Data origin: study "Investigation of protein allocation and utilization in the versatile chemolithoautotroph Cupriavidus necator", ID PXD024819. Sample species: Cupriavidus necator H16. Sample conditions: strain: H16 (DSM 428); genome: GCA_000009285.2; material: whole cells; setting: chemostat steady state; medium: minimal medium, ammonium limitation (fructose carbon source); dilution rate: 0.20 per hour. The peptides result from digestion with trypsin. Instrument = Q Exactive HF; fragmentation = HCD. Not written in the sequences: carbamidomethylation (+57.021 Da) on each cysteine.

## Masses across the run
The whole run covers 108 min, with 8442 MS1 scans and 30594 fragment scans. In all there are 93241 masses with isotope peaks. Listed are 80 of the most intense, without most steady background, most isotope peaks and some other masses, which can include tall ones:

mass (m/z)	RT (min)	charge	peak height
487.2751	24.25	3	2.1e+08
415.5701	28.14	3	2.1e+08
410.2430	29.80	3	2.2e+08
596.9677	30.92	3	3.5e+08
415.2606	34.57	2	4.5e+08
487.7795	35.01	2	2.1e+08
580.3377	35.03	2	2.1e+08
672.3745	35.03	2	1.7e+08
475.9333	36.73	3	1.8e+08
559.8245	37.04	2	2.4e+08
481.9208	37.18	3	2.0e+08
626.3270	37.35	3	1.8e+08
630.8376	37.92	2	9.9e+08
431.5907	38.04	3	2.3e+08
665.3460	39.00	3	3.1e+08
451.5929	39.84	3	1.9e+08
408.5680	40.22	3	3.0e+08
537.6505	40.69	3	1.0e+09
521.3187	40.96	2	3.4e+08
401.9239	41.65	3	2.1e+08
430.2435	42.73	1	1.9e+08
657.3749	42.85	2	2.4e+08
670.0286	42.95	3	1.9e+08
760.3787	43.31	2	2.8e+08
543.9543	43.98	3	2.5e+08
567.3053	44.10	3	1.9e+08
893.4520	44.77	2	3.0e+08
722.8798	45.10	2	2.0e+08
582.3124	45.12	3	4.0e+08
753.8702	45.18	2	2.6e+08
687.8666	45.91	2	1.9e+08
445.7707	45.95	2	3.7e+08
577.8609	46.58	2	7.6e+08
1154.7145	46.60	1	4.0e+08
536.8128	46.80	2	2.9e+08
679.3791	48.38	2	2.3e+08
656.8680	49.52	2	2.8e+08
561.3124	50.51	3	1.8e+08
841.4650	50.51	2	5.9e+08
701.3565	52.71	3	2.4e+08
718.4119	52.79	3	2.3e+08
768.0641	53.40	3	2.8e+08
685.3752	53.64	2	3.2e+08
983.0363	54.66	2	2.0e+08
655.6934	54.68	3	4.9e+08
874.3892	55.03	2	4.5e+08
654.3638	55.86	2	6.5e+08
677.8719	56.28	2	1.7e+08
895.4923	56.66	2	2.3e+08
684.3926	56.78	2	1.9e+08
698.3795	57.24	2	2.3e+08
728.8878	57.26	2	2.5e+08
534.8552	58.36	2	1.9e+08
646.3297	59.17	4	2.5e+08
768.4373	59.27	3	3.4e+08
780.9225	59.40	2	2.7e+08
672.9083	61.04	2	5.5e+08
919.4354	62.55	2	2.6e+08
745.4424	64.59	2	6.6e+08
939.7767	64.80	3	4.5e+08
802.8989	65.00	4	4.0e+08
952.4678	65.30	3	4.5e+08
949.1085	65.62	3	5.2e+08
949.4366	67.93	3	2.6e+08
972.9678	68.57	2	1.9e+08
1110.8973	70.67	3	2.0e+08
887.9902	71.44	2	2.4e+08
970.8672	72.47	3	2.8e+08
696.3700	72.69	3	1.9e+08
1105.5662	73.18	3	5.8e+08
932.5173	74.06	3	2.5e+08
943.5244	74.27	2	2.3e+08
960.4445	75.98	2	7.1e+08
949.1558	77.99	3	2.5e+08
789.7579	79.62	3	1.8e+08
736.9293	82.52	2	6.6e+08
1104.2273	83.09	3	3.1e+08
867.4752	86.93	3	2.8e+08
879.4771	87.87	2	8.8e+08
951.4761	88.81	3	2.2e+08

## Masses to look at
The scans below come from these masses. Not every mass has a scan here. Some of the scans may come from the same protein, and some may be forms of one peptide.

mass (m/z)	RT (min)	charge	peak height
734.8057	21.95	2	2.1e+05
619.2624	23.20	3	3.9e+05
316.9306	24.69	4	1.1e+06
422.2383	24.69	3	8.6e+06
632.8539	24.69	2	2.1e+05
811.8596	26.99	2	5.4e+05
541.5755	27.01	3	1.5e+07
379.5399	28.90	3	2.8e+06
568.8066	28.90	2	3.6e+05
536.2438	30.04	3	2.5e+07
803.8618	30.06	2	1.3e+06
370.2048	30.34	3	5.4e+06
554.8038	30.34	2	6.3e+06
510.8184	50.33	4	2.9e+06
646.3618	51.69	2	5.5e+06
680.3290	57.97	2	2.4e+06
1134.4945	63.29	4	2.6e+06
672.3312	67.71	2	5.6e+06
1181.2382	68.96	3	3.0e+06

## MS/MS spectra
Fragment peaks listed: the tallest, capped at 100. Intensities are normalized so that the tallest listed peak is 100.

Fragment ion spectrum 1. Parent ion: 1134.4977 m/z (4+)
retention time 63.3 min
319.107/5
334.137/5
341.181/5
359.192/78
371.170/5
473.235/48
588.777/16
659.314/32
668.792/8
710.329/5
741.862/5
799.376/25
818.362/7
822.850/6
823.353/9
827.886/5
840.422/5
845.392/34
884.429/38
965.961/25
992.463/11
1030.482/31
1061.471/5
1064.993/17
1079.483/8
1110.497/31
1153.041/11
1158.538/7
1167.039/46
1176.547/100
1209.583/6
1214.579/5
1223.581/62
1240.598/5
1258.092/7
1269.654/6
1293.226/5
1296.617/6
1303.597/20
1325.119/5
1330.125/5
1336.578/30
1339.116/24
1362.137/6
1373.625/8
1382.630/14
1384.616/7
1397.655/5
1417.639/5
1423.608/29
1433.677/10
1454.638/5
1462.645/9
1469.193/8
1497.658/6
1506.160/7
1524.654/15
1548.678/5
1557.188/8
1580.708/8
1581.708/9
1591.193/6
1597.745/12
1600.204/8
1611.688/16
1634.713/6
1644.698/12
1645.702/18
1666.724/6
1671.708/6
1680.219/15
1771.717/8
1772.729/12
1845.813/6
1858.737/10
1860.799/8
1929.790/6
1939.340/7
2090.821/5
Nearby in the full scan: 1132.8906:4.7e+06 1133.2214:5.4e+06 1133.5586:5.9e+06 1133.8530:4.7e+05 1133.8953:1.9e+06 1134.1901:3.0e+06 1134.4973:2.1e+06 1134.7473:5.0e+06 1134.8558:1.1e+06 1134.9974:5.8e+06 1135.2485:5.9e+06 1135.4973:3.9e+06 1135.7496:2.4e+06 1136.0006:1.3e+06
Annotation: {"359.192": "y3", "473.235": "y4", "659.314": "y5", "845.392": "y6", "992.463": "y7", "1176.547": "y9", "588.777": "y9^2", "1336.578": "y10", "668.792": "y10^2", "1423.608": "y11", "1524.654": "y12", "1611.688": "y13", "1771.717": "y14", "1858.737": "y15", "1929.790": "y16", "840.422": "b7", "1240.598": "b10", "741.862": "b12^2", "1597.745": "b13", "799.376": "b13^2", "827.886": "b14^2", "884.429": "b15^2", "965.961": "b16^2", "1030.482": "b17^2", "1110.497": "b18^2", "1167.039": "b19^2", "1223.581": "b20^2", "1303.597": "b21^2", "1339.116": "b22^2", "1382.630": "b23^2", "1462.645": "b24^2", "1506.160": "b25^2", "1600.204": "b27^2", "1680.219": "b28^2", "341.181": "y3-H2O", "1158.538": "y9-H2O", "1580.708": "b13-NH3", "1214.579": "b20-H2O^2", "1373.625": "b23-H2O^2", "1497.658": "b25-NH3^2", "1591.193": "b27-H2O^2", "1671.708": "b28-NH3^2", "319.107": "int. CAS", "818.362": "int. PSFWWN", "1581.708": "b13-NH3 M+1", "1772.729": "y14 M+1"}
Sequences that fit:
- ERLQSPEERDELDGLYECILCASCSTSCPSFWWNPDK - confident, 99%
From: Succinate dehydrogenase iron-sulfur subunit (sdhB, Q0K8G0)

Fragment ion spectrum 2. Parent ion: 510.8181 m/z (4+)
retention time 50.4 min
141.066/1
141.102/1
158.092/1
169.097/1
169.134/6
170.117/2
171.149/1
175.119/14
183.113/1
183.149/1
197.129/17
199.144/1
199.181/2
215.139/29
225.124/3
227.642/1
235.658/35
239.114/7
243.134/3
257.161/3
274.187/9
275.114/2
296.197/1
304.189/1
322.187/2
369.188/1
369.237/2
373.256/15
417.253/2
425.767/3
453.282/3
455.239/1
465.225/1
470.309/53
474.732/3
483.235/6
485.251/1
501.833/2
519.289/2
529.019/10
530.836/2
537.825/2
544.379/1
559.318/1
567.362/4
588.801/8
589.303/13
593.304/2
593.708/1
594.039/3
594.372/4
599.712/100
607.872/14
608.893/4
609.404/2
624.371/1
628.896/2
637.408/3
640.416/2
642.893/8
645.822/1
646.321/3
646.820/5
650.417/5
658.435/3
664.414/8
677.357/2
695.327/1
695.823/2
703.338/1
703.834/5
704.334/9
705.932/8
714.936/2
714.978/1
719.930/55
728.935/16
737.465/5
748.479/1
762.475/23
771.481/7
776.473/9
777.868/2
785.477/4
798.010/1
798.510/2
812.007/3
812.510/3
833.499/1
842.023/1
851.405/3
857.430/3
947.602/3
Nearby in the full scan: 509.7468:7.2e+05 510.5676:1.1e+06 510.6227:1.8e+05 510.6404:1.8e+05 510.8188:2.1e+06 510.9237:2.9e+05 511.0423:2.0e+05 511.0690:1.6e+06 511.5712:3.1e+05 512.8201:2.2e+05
Annotation: {"175.119": "y1", "274.187": "y2", "373.256": "y3", "470.309": "y4", "235.658": "y4^2", "640.416": "y6", "737.465": "y7", "369.237": "y7^2", "947.602": "y9", "608.893": "y11^2", "658.435": "y12^2", "714.978": "y13^2", "529.019": "y14^3", "567.362": "y15^3", "599.712": "y16^3", "637.408": "y17^3", "243.134": "b2", "728.935": "b13^2", "785.477": "b14^2", "158.092": "y1-NH3", "257.161": "y2-NH3", "453.282": "y4-NH3", "842.023": "y15-NH3^2", "225.124": "b2-H2O", "593.304": "b5-H2O", "537.825": "b9-H2O^2", "642.893": "b11-H2O^2", "719.930": "b13-H2O^2", "776.473": "b14-H2O^2", "215.139": "a2", "169.134": "int. PV-CO", "171.149": "int. VV-CO", "197.129": "int. PV", "199.144": "int. VV", "296.197": "int. PVV", "369.188": "int. PDR"}
Sequences that fit:
- ELPDRIVLRPLPGLPVVR isolated at M+1 - confident, 99%
From: Succinate dehydrogenase iron-sulfur subunit (sdhB, Q0K8G0)

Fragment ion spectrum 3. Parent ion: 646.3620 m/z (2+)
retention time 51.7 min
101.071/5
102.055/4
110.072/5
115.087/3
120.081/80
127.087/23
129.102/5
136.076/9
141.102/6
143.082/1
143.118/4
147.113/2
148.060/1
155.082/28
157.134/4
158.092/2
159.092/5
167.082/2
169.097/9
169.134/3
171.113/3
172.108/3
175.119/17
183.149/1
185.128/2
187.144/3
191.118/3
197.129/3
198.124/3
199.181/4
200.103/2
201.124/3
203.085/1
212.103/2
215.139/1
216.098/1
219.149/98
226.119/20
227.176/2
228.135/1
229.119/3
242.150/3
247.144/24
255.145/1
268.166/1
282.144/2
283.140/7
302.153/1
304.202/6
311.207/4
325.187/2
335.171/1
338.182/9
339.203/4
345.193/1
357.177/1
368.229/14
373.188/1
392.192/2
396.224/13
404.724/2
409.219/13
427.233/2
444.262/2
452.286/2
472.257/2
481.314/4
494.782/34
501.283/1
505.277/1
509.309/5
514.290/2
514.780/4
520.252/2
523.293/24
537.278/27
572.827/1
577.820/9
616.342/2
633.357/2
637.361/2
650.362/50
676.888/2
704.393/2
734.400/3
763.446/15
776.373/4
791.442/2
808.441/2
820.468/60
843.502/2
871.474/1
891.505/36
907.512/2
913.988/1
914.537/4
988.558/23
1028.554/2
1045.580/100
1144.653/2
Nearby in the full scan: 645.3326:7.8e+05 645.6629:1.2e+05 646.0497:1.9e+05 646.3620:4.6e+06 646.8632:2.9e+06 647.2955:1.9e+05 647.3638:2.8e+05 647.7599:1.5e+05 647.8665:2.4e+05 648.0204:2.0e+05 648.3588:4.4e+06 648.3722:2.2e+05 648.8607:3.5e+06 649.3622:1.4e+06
Annotation: {"175.119": "y1", "338.182": "y2", "409.219": "y3", "537.278": "y4", "650.362": "y5", "763.446": "y6", "820.468": "y7", "891.505": "y8", "988.558": "y9", "494.782": "y9^2", "1045.580": "y10", "523.293": "y10^2", "1144.653": "y11", "572.827": "y11^2", "247.144": "b2", "472.257": "b5", "158.092": "y1-NH3", "392.192": "y3-NH3", "520.252": "y4-NH3", "1028.554": "y10-NH3", "514.780": "y10-NH3^2", "219.149": "a2", "444.262": "a5", "637.361": "precursor-H2O^2", "127.087": "int. GP-CO", "141.102": "int. PA-CO", "143.118": "int. GL-CO", "155.082": "int. GP", "169.097": "int. PA", "171.113": "int. GL", "172.108": "int. QA-CO", "199.181": "int. LL-CO", "200.103": "int. QA", "226.119": "int. GPA", "227.176": "int. LL", "242.150": "int. LQ", "283.140": "int. GPAG", "325.187": "int. VGPA", "339.203": "int. PAGL", "452.286": "int. PAGLL", "101.071": "imm. Q", "120.081": "imm. F", "136.076": "imm. Y"}
Sequences that fit:
- FVGPAGLLQAYR - confident, 99%
From: Succinate dehydrogenase iron-sulfur subunit (sdhB, Q0K8G0)

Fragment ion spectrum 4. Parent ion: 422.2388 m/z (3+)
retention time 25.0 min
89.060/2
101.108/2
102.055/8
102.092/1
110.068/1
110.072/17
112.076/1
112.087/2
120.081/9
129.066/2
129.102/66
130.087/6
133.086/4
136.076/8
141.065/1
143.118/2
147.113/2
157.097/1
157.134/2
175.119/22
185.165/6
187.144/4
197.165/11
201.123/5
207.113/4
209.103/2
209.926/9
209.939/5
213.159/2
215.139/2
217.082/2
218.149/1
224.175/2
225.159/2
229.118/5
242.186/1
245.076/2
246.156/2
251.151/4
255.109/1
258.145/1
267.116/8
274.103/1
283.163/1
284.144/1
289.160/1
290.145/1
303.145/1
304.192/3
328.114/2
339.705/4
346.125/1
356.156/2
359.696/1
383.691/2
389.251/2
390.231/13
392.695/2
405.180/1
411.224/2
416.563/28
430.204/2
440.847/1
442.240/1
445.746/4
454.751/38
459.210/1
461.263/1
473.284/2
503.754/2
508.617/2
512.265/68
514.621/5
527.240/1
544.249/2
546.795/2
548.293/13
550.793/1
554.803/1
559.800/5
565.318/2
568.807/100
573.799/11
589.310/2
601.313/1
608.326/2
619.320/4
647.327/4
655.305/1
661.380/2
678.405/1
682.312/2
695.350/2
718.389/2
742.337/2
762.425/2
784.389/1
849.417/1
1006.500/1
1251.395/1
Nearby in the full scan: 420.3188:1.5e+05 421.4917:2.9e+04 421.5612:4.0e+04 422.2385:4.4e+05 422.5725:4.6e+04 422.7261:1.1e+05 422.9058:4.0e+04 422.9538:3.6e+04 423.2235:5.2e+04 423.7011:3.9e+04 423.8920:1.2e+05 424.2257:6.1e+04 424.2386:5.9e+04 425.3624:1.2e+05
Annotation: {"175.119": "y1", "565.318": "y4", "283.163": "y4^2", "678.405": "y5", "339.705": "y5^2", "390.231": "y6^2", "454.751": "y7^2", "512.265": "y8^2", "568.807": "y9^2", "242.186": "b2", "461.263": "y3-NH3", "548.293": "y4-NH3", "661.380": "y5-NH3", "762.425": "y6-NH3", "445.746": "y7-H2O^2", "1006.500": "y8-NH3", "503.754": "y8-NH3^2", "559.800": "y9-H2O^2", "224.175": "b2-H2O", "225.159": "b2-NH3", "101.108": "a1", "416.563": "precursor-NH3^3", "187.144": "int. TI-CO", "201.123": "int. IS", "215.139": "int. TI", "217.082": "int. DE-CO", "229.118": "int. LD", "245.076": "int. DE", "328.114": "int. DET-H2O", "346.125": "int. DET", "459.210": "int. LDET", "102.055": "imm. E", "112.087": "imm. R-NH3", "120.081": "imm. F"}
Sequences that fit:
- KLDETISFRR - confident, 99%
From: Succinate dehydrogenase iron-sulfur subunit (sdhB, Q0K8G0)

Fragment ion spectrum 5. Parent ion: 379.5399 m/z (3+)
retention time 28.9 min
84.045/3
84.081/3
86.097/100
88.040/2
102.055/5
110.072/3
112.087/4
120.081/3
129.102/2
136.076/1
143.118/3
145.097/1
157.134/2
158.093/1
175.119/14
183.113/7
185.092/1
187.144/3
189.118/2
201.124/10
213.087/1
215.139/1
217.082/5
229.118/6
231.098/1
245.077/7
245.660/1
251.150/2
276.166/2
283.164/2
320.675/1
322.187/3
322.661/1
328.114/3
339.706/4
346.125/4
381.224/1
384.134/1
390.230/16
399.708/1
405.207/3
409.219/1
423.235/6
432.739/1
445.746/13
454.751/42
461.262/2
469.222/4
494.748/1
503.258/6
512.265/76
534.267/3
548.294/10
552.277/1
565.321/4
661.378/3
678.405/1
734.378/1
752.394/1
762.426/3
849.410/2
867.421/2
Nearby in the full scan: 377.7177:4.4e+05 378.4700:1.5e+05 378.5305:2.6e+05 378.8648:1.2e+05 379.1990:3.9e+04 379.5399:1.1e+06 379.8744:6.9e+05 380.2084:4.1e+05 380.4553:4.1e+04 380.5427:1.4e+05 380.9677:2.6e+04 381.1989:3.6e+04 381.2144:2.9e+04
Compared with scan 4, the neutral mass is about 128.10 Da lighter. The peaks in common include scan 4's y1, y4, y4^2, y5, y5^2, y6^2, y7^2 and y8^2.
Annotation: {"175.119": "y1", "565.321": "y4", "283.164": "y4^2", "678.405": "y5", "339.706": "y5^2", "390.230": "y6^2", "454.751": "y7^2", "512.265": "y8^2", "229.118": "b2", "158.093": "y1-NH3", "461.262": "y3-NH3", "548.294": "y4-NH3", "661.378": "y5-NH3", "762.426": "y6-NH3", "381.224": "y6-H2O^2", "445.746": "y7-H2O^2", "503.258": "y8-H2O^2", "201.124": "a2", "187.144": "int. TI-CO", "213.087": "int. ET-H2O", "215.139": "int. TI", "217.082": "int. DE-CO", "231.098": "int. ET", "245.077": "int. DE", "328.114": "int. DET-H2O", "346.125": "int. DET", "84.045": "imm. E-H2O", "86.097": "imm. L/I", "88.040": "imm. D", "102.055": "imm. E", "112.087": "imm. R-NH3", "120.081": "imm. F"}
Sequences that fit:
- LDETISFRR - confident, 99%
From: Succinate dehydrogenase iron-sulfur subunit (sdhB, Q0K8G0)

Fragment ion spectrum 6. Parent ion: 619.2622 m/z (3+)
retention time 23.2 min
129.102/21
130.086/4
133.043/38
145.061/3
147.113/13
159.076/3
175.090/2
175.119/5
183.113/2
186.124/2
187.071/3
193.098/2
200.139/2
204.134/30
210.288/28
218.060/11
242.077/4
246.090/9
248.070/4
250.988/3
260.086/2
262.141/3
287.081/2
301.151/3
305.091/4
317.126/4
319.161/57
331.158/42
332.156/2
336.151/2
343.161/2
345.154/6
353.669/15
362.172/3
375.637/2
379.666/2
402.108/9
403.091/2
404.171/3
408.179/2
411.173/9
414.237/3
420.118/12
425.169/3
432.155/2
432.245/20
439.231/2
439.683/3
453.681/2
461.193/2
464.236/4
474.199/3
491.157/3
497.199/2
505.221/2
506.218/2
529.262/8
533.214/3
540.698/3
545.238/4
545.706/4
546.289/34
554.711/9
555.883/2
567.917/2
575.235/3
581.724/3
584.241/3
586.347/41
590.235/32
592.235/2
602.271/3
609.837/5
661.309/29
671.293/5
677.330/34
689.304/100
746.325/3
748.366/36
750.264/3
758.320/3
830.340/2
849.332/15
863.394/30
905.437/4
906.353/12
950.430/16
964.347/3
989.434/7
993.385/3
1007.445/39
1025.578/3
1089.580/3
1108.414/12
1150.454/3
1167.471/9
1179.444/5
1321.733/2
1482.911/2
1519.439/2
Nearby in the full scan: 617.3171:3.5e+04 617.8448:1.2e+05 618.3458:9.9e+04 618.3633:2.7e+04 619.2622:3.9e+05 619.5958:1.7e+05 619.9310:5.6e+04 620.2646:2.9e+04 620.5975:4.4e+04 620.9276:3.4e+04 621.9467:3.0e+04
Annotation: {"147.113": "y1", "204.134": "y2", "319.161": "y3", "432.245": "y4", "546.289": "y5", "677.330": "y6", "748.366": "y7", "863.394": "y8", "950.430": "y9", "1007.445": "y10", "1167.471": "y11", "584.241": "y11^2", "248.070": "b2", "404.171": "b3", "533.214": "b4", "590.235": "b5", "689.304": "b6", "345.154": "b6^2", "849.332": "b7", "425.169": "b7^2", "906.353": "b8", "453.681": "b8^2", "993.385": "b9", "497.199": "b9^2", "1108.414": "b10", "554.711": "b10^2", "1179.444": "b11", "129.102": "y1-H2O", "130.086": "y1-NH3", "186.124": "y2-H2O", "301.151": "y3-H2O", "414.237": "y4-H2O", "529.262": "y5-NH3", "989.434": "y10-H2O", "1150.454": "y11-NH3", "575.235": "y11-H2O^2", "671.293": "b6-H2O", "336.151": "b6-H2O^2", "545.706": "b10-H2O^2", "505.221": "a4", "661.309": "a6", "145.061": "int. GS", "159.076": "int. EG-CO", "187.071": "int. EG", "218.060": "int. CG", "242.077": "int. GSD-H2O", "246.090": "int. MN", "260.086": "int. GSD", "287.081": "int. CGS-H2O", "305.091": "int. CGS", "317.126": "int. GVC", "343.161": "int. NIN(deam)", "420.118": "int. CGSD", "432.155": "int. DAMN", "474.199": "int. MNIN(deam)", "133.043": "imm. C(cam)"}
Sequences that fit:
- SCREGVCGSDAMNIN(deam)GK - confident, 99%
From: Succinate dehydrogenase iron-sulfur subunit (sdhB, Q0K8G0)

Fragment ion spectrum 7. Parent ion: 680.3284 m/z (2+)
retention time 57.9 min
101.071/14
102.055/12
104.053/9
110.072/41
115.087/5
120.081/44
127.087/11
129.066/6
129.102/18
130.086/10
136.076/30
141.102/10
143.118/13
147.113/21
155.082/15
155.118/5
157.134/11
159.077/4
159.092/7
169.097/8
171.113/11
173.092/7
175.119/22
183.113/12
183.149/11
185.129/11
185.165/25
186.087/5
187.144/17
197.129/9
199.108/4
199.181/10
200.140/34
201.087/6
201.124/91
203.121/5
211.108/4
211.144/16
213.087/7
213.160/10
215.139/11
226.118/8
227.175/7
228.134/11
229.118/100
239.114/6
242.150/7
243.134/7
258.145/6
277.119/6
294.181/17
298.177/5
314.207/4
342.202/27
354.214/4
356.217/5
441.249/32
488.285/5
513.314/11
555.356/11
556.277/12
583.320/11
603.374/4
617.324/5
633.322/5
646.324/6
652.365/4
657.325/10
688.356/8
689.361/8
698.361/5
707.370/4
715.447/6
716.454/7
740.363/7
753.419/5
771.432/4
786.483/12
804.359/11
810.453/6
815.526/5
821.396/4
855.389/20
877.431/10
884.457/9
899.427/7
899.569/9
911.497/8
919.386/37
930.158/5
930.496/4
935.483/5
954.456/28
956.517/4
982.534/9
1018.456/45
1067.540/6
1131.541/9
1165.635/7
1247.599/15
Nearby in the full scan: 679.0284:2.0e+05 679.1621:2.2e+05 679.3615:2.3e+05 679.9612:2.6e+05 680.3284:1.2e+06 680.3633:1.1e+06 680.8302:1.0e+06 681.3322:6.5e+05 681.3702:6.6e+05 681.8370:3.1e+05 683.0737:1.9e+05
Annotation: {"147.113": "y1", "294.181": "y2", "441.249": "y3", "556.277": "y4", "657.325": "y5", "804.359": "y6", "919.386": "y7", "1018.456": "y8", "1131.541": "y9", "229.118": "b2", "342.202": "b3", "129.102": "y1-H2O", "130.086": "y1-NH3", "740.363": "y6-CH4SO", "855.389": "y7-CH4SO", "954.456": "y8-CH4SO", "1067.540": "y9-CH4SO", "211.108": "b2-H2O", "201.124": "a2", "314.207": "a3", "104.053": "imm. M", "120.081": "imm. F"}
Sequences that fit:
- DLIVDM(ox)TN(deam)FFK - confident, 99%
From: Succinate dehydrogenase iron-sulfur subunit (sdhB, Q0K8G0)

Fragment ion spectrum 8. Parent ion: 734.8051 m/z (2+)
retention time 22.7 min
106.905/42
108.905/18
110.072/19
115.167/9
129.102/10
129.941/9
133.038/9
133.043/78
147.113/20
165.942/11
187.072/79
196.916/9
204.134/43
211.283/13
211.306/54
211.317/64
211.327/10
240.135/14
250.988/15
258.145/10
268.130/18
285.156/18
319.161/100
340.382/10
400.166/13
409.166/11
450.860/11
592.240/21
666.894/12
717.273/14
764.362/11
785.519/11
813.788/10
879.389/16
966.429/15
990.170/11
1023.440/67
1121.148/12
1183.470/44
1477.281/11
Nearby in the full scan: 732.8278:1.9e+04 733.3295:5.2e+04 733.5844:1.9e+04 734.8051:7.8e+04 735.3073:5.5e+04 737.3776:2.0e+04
Against scan 6, this peptide measures about 387.17 Da lighter. Recurring here: that scan's y1, y2 and y3.
Annotation: {"147.113": "y1", "204.134": "y2", "319.161": "y3", "764.362": "y7", "879.389": "y8", "966.429": "y9", "1023.440": "y10", "1183.470": "y11", "592.240": "y11^2", "187.072": "b2", "129.102": "y1-H2O", "268.130": "b3-H2O", "258.145": "a3", "133.043": "imm. C(cam)"}
Sequences that fit:
- EGVCGSDAM(ox)NIN(deam)GK - confident, 99%
From: Succinate dehydrogenase iron-sulfur subunit (sdhB, Q0K8G0)

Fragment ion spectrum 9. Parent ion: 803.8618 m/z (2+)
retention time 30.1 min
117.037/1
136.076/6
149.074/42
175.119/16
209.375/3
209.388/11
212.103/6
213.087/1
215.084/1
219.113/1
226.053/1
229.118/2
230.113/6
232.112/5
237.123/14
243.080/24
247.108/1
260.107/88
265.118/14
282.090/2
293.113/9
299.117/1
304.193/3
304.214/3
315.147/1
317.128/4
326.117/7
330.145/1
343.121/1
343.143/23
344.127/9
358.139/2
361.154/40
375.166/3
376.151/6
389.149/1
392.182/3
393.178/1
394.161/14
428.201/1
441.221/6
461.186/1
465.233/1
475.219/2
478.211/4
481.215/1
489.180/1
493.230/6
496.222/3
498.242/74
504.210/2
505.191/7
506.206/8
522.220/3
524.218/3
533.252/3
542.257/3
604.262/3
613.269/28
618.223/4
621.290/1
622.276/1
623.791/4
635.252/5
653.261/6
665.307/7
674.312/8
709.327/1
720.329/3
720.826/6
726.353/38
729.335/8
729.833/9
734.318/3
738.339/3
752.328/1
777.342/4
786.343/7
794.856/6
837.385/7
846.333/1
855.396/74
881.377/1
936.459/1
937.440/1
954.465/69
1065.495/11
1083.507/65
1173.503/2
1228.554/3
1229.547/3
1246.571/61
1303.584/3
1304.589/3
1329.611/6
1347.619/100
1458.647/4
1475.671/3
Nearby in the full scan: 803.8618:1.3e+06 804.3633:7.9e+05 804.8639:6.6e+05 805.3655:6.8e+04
Annotation: {"175.119": "y1", "441.221": "y3", "498.242": "y4", "613.269": "y5", "726.353": "y6", "855.396": "y7", "428.201": "y7^2", "954.465": "y8", "1083.507": "y9", "542.257": "y9^2", "1246.571": "y10", "623.791": "y10^2", "1347.619": "y11", "674.312": "y11^2", "1475.671": "y12", "738.339": "y12^2", "260.107": "b2", "361.154": "b3", "524.218": "b4", "653.261": "b5", "752.328": "b6", "881.377": "b7", "481.215": "y4-NH3", "709.327": "y6-NH3", "837.385": "y7-H2O", "936.459": "y8-H2O", "937.440": "y8-NH3", "1065.495": "y9-H2O", "533.252": "y9-H2O^2", "1228.554": "y10-H2O", "1229.547": "y10-NH3", "1329.611": "y11-H2O", "665.307": "y11-H2O^2", "1458.647": "y12-NH3", "729.335": "y12-H2O^2", "729.833": "y12-NH3^2", "243.080": "b2-NH3", "343.143": "b3-H2O", "344.127": "b3-NH3", "506.206": "b4-H2O", "635.252": "b5-H2O", "734.318": "b6-H2O", "232.112": "a2", "496.222": "a4", "794.856": "precursor-H2O^2", "212.103": "int. QT-H2O", "229.118": "int. EV", "230.113": "int. QT", "237.123": "int. TY-CO", "247.108": "int. TY-H2O", "265.118": "int. TY", "293.113": "int. YE", "375.166": "int. QTY-H2O", "376.151": "int. TYE-H2O", "392.182": "int. YEV", "393.178": "int. QTY", "394.161": "int. TYE", "493.230": "int. TYEV", "522.220": "int. QTYE", "136.076": "imm. Y"}
Sequences that fit:
- MQTYEVELDGHER - confident, 99%
From: Succinate dehydrogenase iron-sulfur subunit (sdhB, Q0K8G0)

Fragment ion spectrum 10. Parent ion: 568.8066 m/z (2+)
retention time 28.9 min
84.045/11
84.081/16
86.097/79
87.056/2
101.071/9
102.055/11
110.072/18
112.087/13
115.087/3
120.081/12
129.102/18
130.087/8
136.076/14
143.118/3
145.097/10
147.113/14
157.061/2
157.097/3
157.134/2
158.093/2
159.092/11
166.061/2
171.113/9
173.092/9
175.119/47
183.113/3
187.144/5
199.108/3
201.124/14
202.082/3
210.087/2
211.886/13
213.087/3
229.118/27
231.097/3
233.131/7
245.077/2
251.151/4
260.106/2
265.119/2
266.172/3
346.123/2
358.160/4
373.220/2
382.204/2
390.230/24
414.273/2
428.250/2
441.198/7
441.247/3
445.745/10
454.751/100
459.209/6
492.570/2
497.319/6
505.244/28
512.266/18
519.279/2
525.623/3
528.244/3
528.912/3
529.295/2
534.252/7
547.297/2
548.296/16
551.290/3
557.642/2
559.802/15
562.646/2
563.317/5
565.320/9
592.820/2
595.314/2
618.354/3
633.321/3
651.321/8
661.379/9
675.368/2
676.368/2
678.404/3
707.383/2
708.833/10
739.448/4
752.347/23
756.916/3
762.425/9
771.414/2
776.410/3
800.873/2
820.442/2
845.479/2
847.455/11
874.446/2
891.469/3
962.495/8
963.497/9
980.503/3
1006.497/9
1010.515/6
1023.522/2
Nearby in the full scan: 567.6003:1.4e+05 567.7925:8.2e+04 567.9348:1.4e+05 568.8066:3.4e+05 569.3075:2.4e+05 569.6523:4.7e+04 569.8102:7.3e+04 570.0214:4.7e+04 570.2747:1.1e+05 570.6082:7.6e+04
Same neutral mass as scan 5, in a different charge state and at about the same time. Recurring here: scan 5's b2, y1, y4, y5, y6^2, y7^2 and y8^2.
Annotation: {"175.119": "y1", "565.320": "y4", "678.404": "y5", "390.230": "y6^2", "454.751": "y7^2", "1023.522": "y8", "512.266": "y8^2", "229.118": "b2", "358.160": "b3", "459.209": "b4", "962.495": "b8", "158.093": "y1-NH3", "548.296": "y4-NH3", "661.379": "y5-NH3", "762.425": "y6-NH3", "891.469": "y7-NH3", "445.745": "y7-H2O^2", "1006.497": "y8-NH3", "441.198": "b4-H2O", "201.124": "a2", "559.802": "precursor-H2O^2", "213.087": "int. ET-H2O", "231.097": "int. ET", "245.077": "int. DE", "346.123": "int. DET", "84.045": "imm. E-H2O", "86.097": "imm. L/I", "102.055": "imm. E", "112.087": "imm. R-NH3", "120.081": "imm. F", "963.497": "b8 M+1"}
Sequences that fit:
- LDETISFRR - confident, 99%
From: Succinate dehydrogenase iron-sulfur subunit (sdhB, Q0K8G0)

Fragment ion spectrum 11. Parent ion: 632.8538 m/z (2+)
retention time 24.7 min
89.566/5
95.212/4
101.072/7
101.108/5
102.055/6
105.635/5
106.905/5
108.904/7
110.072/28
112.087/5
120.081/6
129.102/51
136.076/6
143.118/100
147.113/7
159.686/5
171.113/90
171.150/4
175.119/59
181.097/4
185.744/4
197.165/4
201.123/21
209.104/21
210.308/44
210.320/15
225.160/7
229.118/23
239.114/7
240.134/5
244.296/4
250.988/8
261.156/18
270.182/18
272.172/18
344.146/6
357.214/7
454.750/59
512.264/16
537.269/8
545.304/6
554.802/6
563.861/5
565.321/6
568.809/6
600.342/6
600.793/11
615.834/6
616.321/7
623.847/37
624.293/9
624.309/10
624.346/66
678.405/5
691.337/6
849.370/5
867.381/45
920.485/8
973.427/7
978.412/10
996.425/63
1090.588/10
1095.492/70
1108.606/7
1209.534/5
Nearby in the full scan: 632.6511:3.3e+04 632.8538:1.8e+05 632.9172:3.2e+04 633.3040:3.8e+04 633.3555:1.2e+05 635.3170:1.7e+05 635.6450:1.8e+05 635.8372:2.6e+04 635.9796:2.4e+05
The same neutral mass as scan 4, at another charge and at about the same time. The peaks in common include that scan's y1, y4, y5, y7^2, y8^2 and y9^2.
Annotation: {"175.119": "y1", "565.321": "y4", "678.405": "y5", "454.750": "y7^2", "512.264": "y8^2", "568.809": "y9^2", "357.214": "b3", "1090.588": "b9", "225.160": "b2-NH3", "101.108": "a1", "623.847": "precursor-H2O^2", "624.346": "precursor-NH3^2", "102.055": "imm. E", "112.087": "imm. R-NH3", "120.081": "imm. F"}
Sequences that fit:
- KLDETISFRR - confident, 99%
From: Succinate dehydrogenase iron-sulfur subunit (sdhB, Q0K8G0)
Probable second peptide in the scan: AVVEDQSFENK, charge 2, m/z 633.30; its peaks: y1 147.113, b2 171.113, y2 261.156, b3 270.182, y4 537.269, y7 867.381, y8 996.425, y9 1095.492

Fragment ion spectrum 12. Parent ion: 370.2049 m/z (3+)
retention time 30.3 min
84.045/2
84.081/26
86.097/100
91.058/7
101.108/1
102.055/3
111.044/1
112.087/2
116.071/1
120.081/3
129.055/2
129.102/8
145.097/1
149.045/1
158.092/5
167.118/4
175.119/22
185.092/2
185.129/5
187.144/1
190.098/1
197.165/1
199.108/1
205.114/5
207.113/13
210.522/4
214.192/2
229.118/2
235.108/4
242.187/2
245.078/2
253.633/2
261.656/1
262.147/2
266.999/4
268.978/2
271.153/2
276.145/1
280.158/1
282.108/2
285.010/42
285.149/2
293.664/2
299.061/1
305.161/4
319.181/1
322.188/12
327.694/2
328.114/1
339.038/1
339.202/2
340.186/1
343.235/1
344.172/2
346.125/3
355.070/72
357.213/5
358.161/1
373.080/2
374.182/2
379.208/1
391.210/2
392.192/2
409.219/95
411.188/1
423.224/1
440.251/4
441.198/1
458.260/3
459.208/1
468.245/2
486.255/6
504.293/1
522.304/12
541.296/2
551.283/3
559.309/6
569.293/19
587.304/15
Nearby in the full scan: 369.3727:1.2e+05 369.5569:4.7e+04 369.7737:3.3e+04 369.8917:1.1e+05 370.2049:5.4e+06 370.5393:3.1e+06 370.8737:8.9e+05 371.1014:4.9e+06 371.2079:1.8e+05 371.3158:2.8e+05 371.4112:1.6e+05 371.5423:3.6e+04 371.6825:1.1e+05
Compared with scan 11, this peptide measures about 156.10 Da lighter. Shared peaks include that scan's b3 and y1. Shifted by that mass: scan 11's y4 to 409.219 (y3 here), y5 to 522.304 (y4 here).
Annotation: {"175.119": "y1", "322.188": "y2", "409.219": "y3", "205.114": "y3^2", "522.304": "y4", "261.656": "y4^2", "242.187": "b2", "357.213": "b3", "486.255": "b4", "587.304": "b5", "158.092": "y1-NH3", "305.161": "y2-NH3", "391.210": "y3-H2O", "392.192": "y3-NH3", "504.293": "y4-H2O", "339.202": "b3-H2O", "340.186": "b3-NH3", "468.245": "b4-H2O", "569.293": "b5-H2O", "285.149": "b5-H2O^2", "101.108": "a1", "214.192": "a2", "458.260": "a4", "559.309": "a5", "207.113": "int. SF-CO", "229.118": "int. LD", "235.108": "int. SF", "245.078": "int. DE", "328.114": "int. DET-H2O", "346.125": "int. DET", "358.161": "int. LDE", "459.208": "int. LDET", "84.045": "imm. E-H2O", "84.081": "imm. K-NH3", "86.097": "imm. L/I", "102.055": "imm. E", "112.087": "imm. R-NH3", "120.081": "imm. F"}
Sequences that fit:
- KLDETISFR - confident, 99%
From: Succinate dehydrogenase iron-sulfur subunit (sdhB, Q0K8G0)

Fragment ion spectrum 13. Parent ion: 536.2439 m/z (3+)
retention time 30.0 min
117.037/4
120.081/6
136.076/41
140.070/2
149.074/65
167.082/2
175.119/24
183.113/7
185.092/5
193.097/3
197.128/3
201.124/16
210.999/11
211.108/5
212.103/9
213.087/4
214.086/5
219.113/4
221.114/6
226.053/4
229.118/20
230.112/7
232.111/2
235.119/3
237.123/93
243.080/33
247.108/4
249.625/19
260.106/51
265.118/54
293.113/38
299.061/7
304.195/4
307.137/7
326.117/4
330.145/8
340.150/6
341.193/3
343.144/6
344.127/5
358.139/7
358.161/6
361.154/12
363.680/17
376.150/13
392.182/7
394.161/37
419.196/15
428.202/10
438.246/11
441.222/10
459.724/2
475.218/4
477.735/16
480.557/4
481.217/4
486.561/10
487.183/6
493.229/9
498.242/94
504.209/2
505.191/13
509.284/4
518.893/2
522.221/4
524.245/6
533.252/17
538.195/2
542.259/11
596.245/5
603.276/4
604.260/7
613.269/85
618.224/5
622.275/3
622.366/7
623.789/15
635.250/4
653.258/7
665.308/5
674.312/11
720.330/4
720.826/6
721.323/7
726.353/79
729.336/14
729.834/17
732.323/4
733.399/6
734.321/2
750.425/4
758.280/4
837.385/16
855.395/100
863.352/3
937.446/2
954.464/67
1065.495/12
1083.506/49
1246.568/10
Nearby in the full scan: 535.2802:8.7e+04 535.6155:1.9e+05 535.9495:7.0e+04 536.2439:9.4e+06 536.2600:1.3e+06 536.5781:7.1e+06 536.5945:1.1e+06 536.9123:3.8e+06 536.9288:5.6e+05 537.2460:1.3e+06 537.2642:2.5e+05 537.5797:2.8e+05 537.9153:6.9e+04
Same neutral mass as scan 9, at another charge and at about the same time. Recurring here: that scan's y7, y7^2, y8, y9, y9^2, y10, y10^2 and y11^2.
Annotation: {"175.119": "y1", "441.222": "y3", "221.114": "y3^2", "498.242": "y4", "249.625": "y4^2", "613.269": "y5", "307.137": "y5^2", "726.353": "y6", "363.680": "y6^2", "855.395": "y7", "428.202": "y7^2", "954.464": "y8", "477.735": "y8^2", "1083.506": "y9", "542.259": "y9^2", "1246.568": "y10", "623.789": "y10^2", "674.312": "y11^2", "260.106": "b2", "361.154": "b3", "653.258": "b5", "481.217": "y4-NH3", "596.245": "y5-NH3", "837.385": "y7-H2O", "419.196": "y7-H2O^2", "1065.495": "y9-H2O", "533.252": "y9-H2O^2", "665.308": "y11-H2O^2", "729.336": "y12-H2O^2", "729.834": "y12-NH3^2", "243.080": "b2-NH3", "343.144": "b3-H2O", "344.127": "b3-NH3", "635.250": "b5-H2O", "734.321": "b6-H2O", "863.352": "b7-H2O", "232.111": "a2", "201.124": "int. EV-CO", "211.108": "int. EV-H2O", "212.103": "int. QT-H2O", "229.118": "int. EV", "230.112": "int. QT", "237.123": "int. TY-CO", "247.108": "int. TY-H2O", "265.118": "int. TY", "293.113": "int. YE", "340.150": "int. EVE-H2O", "358.161": "int. EVE", "376.150": "int. TYE-H2O", "392.182": "int. YEV", "394.161": "int. TYE", "493.229": "int. TYEV", "522.221": "int. QTYE", "136.076": "imm. Y"}
Sequences that fit:
- MQTYEVELDGHER - confident, 99%
From: Succinate dehydrogenase iron-sulfur subunit (sdhB, Q0K8G0)
Probable second peptide in the scan: FM(ox)NEYGVQLAPHGK, charge 3, m/z 536.26; its peaks: y3 341.193, y4 438.246, y5 509.284, b4 538.195, y6 622.366, y7 750.425, b6 758.280

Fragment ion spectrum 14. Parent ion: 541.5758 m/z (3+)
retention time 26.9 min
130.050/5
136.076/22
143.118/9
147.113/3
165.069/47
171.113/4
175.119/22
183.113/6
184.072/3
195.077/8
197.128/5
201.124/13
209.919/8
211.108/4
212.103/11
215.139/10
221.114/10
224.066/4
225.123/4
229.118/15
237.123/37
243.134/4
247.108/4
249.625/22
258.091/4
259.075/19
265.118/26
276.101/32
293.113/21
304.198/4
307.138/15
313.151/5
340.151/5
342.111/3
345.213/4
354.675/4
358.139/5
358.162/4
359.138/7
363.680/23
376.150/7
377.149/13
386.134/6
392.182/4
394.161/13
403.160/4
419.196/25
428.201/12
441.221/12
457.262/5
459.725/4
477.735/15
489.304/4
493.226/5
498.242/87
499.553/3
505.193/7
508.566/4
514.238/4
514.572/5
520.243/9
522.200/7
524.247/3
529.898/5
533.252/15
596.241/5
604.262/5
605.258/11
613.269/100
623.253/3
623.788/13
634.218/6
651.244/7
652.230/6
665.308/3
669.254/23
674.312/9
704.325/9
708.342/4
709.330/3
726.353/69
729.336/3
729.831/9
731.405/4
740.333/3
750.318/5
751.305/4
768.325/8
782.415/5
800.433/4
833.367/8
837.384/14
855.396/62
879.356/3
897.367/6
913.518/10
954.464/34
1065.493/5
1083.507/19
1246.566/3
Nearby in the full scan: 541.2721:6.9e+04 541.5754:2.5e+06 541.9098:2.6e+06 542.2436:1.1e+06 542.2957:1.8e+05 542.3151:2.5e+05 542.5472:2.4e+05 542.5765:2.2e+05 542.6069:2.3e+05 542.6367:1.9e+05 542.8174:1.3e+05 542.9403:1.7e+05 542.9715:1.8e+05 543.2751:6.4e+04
Relative to scan 13, this peptide measures about 16.00 Da heavier. Recurring here: that scan's y7, y7^2, y8, y8^2, y9, y10, y10^2 and y11^2. Shifted by that mass: scan 13's b2 to 276.101, b3 to 377.149, b5 to 669.254.
Annotation: {"175.119": "y1", "441.221": "y3", "221.114": "y3^2", "498.242": "y4", "249.625": "y4^2", "613.269": "y5", "307.138": "y5^2", "726.353": "y6", "363.680": "y6^2", "855.396": "y7", "428.201": "y7^2", "954.464": "y8", "477.735": "y8^2", "1083.507": "y9", "1246.566": "y10", "623.788": "y10^2", "674.312": "y11^2", "276.101": "b2", "377.149": "b3", "669.254": "b5", "768.325": "b6", "897.367": "b7", "596.241": "y5-NH3", "708.342": "y6-H2O", "709.330": "y6-NH3", "354.675": "y6-H2O^2", "837.384": "y7-H2O", "419.196": "y7-H2O^2", "1065.493": "y9-H2O", "533.252": "y9-H2O^2", "665.308": "y11-H2O^2", "729.336": "y12-H2O^2", "729.831": "y12-NH3^2", "212.103": "b2-CH4SO", "258.091": "b2-H2O", "259.075": "b2-NH3", "313.151": "b3-CH4SO", "359.138": "b3-H2O", "522.200": "b4-H2O", "605.258": "b5-CH4SO", "651.244": "b5-H2O", "652.230": "b5-NH3", "704.325": "b6-CH4SO", "750.318": "b6-H2O", "833.367": "b7-CH4SO", "879.356": "b7-H2O", "740.333": "a6", "520.243": "precursor-CH4SO^3", "201.124": "int. EV-CO", "211.108": "int. EV-H2O", "215.139": "int. EL-CO", "225.123": "int. EL-H2O", "229.118": "int. EV", "237.123": "int. TY-CO", "243.134": "int. EL", "247.108": "int. TY-H2O", "265.118": "int. TY", "293.113": "int. YE", "340.151": "int. EVE-H2O", "358.162": "int. EVE", "376.150": "int. TYE-H2O", "392.182": "int. YEV", "394.161": "int. TYE", "493.226": "int. TYEV", "136.076": "imm. Y"}
Sequences that fit:
- M(ox)QTYEVELDGHER - confident, 99%
From: Succinate dehydrogenase iron-sulfur subunit (sdhB, Q0K8G0)

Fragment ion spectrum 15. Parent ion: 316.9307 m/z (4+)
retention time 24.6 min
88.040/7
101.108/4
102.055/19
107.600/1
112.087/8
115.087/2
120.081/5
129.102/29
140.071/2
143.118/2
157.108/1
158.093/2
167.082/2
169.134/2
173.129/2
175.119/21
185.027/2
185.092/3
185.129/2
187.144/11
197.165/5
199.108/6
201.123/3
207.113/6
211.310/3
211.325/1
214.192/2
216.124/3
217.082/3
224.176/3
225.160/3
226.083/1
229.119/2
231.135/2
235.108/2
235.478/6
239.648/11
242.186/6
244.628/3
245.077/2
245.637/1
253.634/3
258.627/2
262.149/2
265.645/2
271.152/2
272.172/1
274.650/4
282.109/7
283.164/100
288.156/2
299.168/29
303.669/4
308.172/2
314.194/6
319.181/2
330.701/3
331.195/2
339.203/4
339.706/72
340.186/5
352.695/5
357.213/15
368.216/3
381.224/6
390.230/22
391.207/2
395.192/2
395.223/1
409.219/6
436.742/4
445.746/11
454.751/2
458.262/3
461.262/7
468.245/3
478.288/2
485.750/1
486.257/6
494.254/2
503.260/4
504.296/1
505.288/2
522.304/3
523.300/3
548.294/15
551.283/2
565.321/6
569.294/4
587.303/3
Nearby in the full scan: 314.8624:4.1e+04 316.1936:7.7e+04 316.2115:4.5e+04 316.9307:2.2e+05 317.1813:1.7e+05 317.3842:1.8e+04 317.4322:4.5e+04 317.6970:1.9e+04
The same neutral mass as scan 11, in a different charge state and at about the same time. Shared peaks include scan 11's b3, y1, y4 and y7^2.
Annotation: {"175.119": "y1", "478.288": "y3", "239.648": "y3^2", "565.321": "y4", "283.164": "y4^2", "339.706": "y5^2", "390.230": "y6^2", "454.751": "y7^2", "242.186": "b2", "357.213": "b3", "486.257": "b4", "587.303": "b5", "157.108": "y1-H2O", "158.093": "y1-NH3", "314.194": "y2-NH3", "461.262": "y3-NH3", "231.135": "y3-NH3^2", "548.294": "y4-NH3", "274.650": "y4-NH3^2", "330.701": "y5-H2O^2", "331.195": "y5-NH3^2", "381.224": "y6-H2O^2", "445.746": "y7-H2O^2", "503.260": "y8-H2O^2", "224.176": "b2-H2O", "225.160": "b2-NH3", "339.203": "b3-H2O", "340.186": "b3-NH3", "468.245": "b4-H2O", "569.294": "b5-H2O", "101.108": "a1", "214.192": "a2", "458.262": "a4", "173.129": "int. IS-CO", "201.123": "int. IS", "207.113": "int. SF-CO", "217.082": "int. DE-CO", "229.119": "int. LD", "235.108": "int. SF", "245.077": "int. DE", "391.207": "int. SFR", "504.296": "int. ISFR", "88.040": "imm. D", "102.055": "imm. E", "112.087": "imm. R-NH3", "120.081": "imm. F"}
Sequences that fit:
- KLDETISFRR - confident, 99%
From: Succinate dehydrogenase iron-sulfur subunit (sdhB, Q0K8G0)

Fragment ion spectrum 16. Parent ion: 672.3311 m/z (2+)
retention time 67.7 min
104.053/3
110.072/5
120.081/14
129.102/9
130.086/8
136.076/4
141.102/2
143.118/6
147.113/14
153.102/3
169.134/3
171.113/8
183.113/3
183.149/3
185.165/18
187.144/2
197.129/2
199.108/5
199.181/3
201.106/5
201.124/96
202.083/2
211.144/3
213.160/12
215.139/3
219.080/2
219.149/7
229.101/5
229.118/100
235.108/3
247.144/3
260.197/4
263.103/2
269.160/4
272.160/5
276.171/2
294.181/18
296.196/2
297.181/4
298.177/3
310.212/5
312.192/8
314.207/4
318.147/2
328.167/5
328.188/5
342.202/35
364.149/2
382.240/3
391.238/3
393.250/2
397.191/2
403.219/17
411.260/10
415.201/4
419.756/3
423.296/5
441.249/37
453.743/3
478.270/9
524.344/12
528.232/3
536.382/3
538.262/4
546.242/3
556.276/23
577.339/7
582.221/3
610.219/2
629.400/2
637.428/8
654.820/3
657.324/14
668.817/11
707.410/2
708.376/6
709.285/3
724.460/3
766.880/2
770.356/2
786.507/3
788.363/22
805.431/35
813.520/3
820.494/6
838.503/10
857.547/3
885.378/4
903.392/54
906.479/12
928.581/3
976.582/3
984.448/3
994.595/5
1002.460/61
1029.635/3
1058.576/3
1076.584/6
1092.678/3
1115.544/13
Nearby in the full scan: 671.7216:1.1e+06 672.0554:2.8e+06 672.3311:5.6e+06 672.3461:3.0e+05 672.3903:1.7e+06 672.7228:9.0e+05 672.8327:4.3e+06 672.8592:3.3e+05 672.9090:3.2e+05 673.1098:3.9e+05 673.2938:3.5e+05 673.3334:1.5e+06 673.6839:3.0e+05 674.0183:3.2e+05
Compared with scan 7, this peptide measures about 15.99 Da lighter. The peaks in common include scan 7's b2, b3, y1, y2, y3, y4 and y5. Shifted by that mass: scan 7's y6 to 788.363, y7 to 903.392, y8 to 1002.460, y9 to 1115.544.
Annotation: {"147.113": "y1", "294.181": "y2", "441.249": "y3", "556.276": "y4", "657.324": "y5", "788.363": "y6", "903.392": "y7", "1002.460": "y8", "1115.544": "y9", "229.118": "b2", "342.202": "b3", "129.102": "y1-H2O", "130.086": "y1-NH3", "276.171": "y2-H2O", "770.356": "y6-H2O", "885.378": "y7-H2O", "984.448": "y8-H2O", "201.124": "a2", "314.207": "a3", "185.165": "int. IV-CO", "213.160": "int. IV", "235.108": "int. N(deam)F-CO", "263.103": "int. N(deam)F", "328.188": "int. IVD", "364.149": "int. TN(deam)F", "104.053": "imm. M", "120.081": "imm. F"}
Sequences that fit:
- DLIVDMTN(deam)FFK - confident, 99%
From: Succinate dehydrogenase iron-sulfur subunit (sdhB, Q0K8G0)

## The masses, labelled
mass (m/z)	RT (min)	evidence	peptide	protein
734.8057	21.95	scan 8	EGVCGSDAM(ox)NIN(deam)GK	sdhB
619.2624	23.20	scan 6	SCREGVCGSDAMNIN(deam)GK	sdhB
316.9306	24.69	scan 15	KLDETISFRR	sdhB
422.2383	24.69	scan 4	KLDETISFRR	sdhB
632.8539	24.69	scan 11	KLDETISFRR	sdhB
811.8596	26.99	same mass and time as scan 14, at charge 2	M(ox)QTYEVELDGHER	sdhB
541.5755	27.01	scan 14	M(ox)QTYEVELDGHER	sdhB
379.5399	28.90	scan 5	LDETISFRR	sdhB
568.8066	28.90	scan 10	LDETISFRR	sdhB
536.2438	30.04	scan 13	MQTYEVELDGHER	sdhB
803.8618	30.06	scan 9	MQTYEVELDGHER	sdhB
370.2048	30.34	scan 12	KLDETISFR	sdhB
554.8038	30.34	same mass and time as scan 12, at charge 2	KLDETISFR	sdhB
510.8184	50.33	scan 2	ELPDRIVLRPLPGLPVVR isolated at M+1	sdhB
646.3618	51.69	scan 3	FVGPAGLLQAYR	sdhB
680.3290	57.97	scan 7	DLIVDM(ox)TN(deam)FFK	sdhB
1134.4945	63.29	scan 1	ERLQSPEERDELDGLYECILCASCSTSCPSFWWNPDK	sdhB
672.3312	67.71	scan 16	DLIVDMTN(deam)FFK	sdhB
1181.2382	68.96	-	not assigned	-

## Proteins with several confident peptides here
- Scans 1, 2, 3, 4, 5, 6, 7, 8, 9, 10, 11, 12, 13, 14, 15 and 16: 10 peptides of Succinate dehydrogenase iron-sulfur subunit (sdhB, Q0K8G0). These scans cover residues 20-32, 43-69, 80-108 and 127-175 of its 233 residues.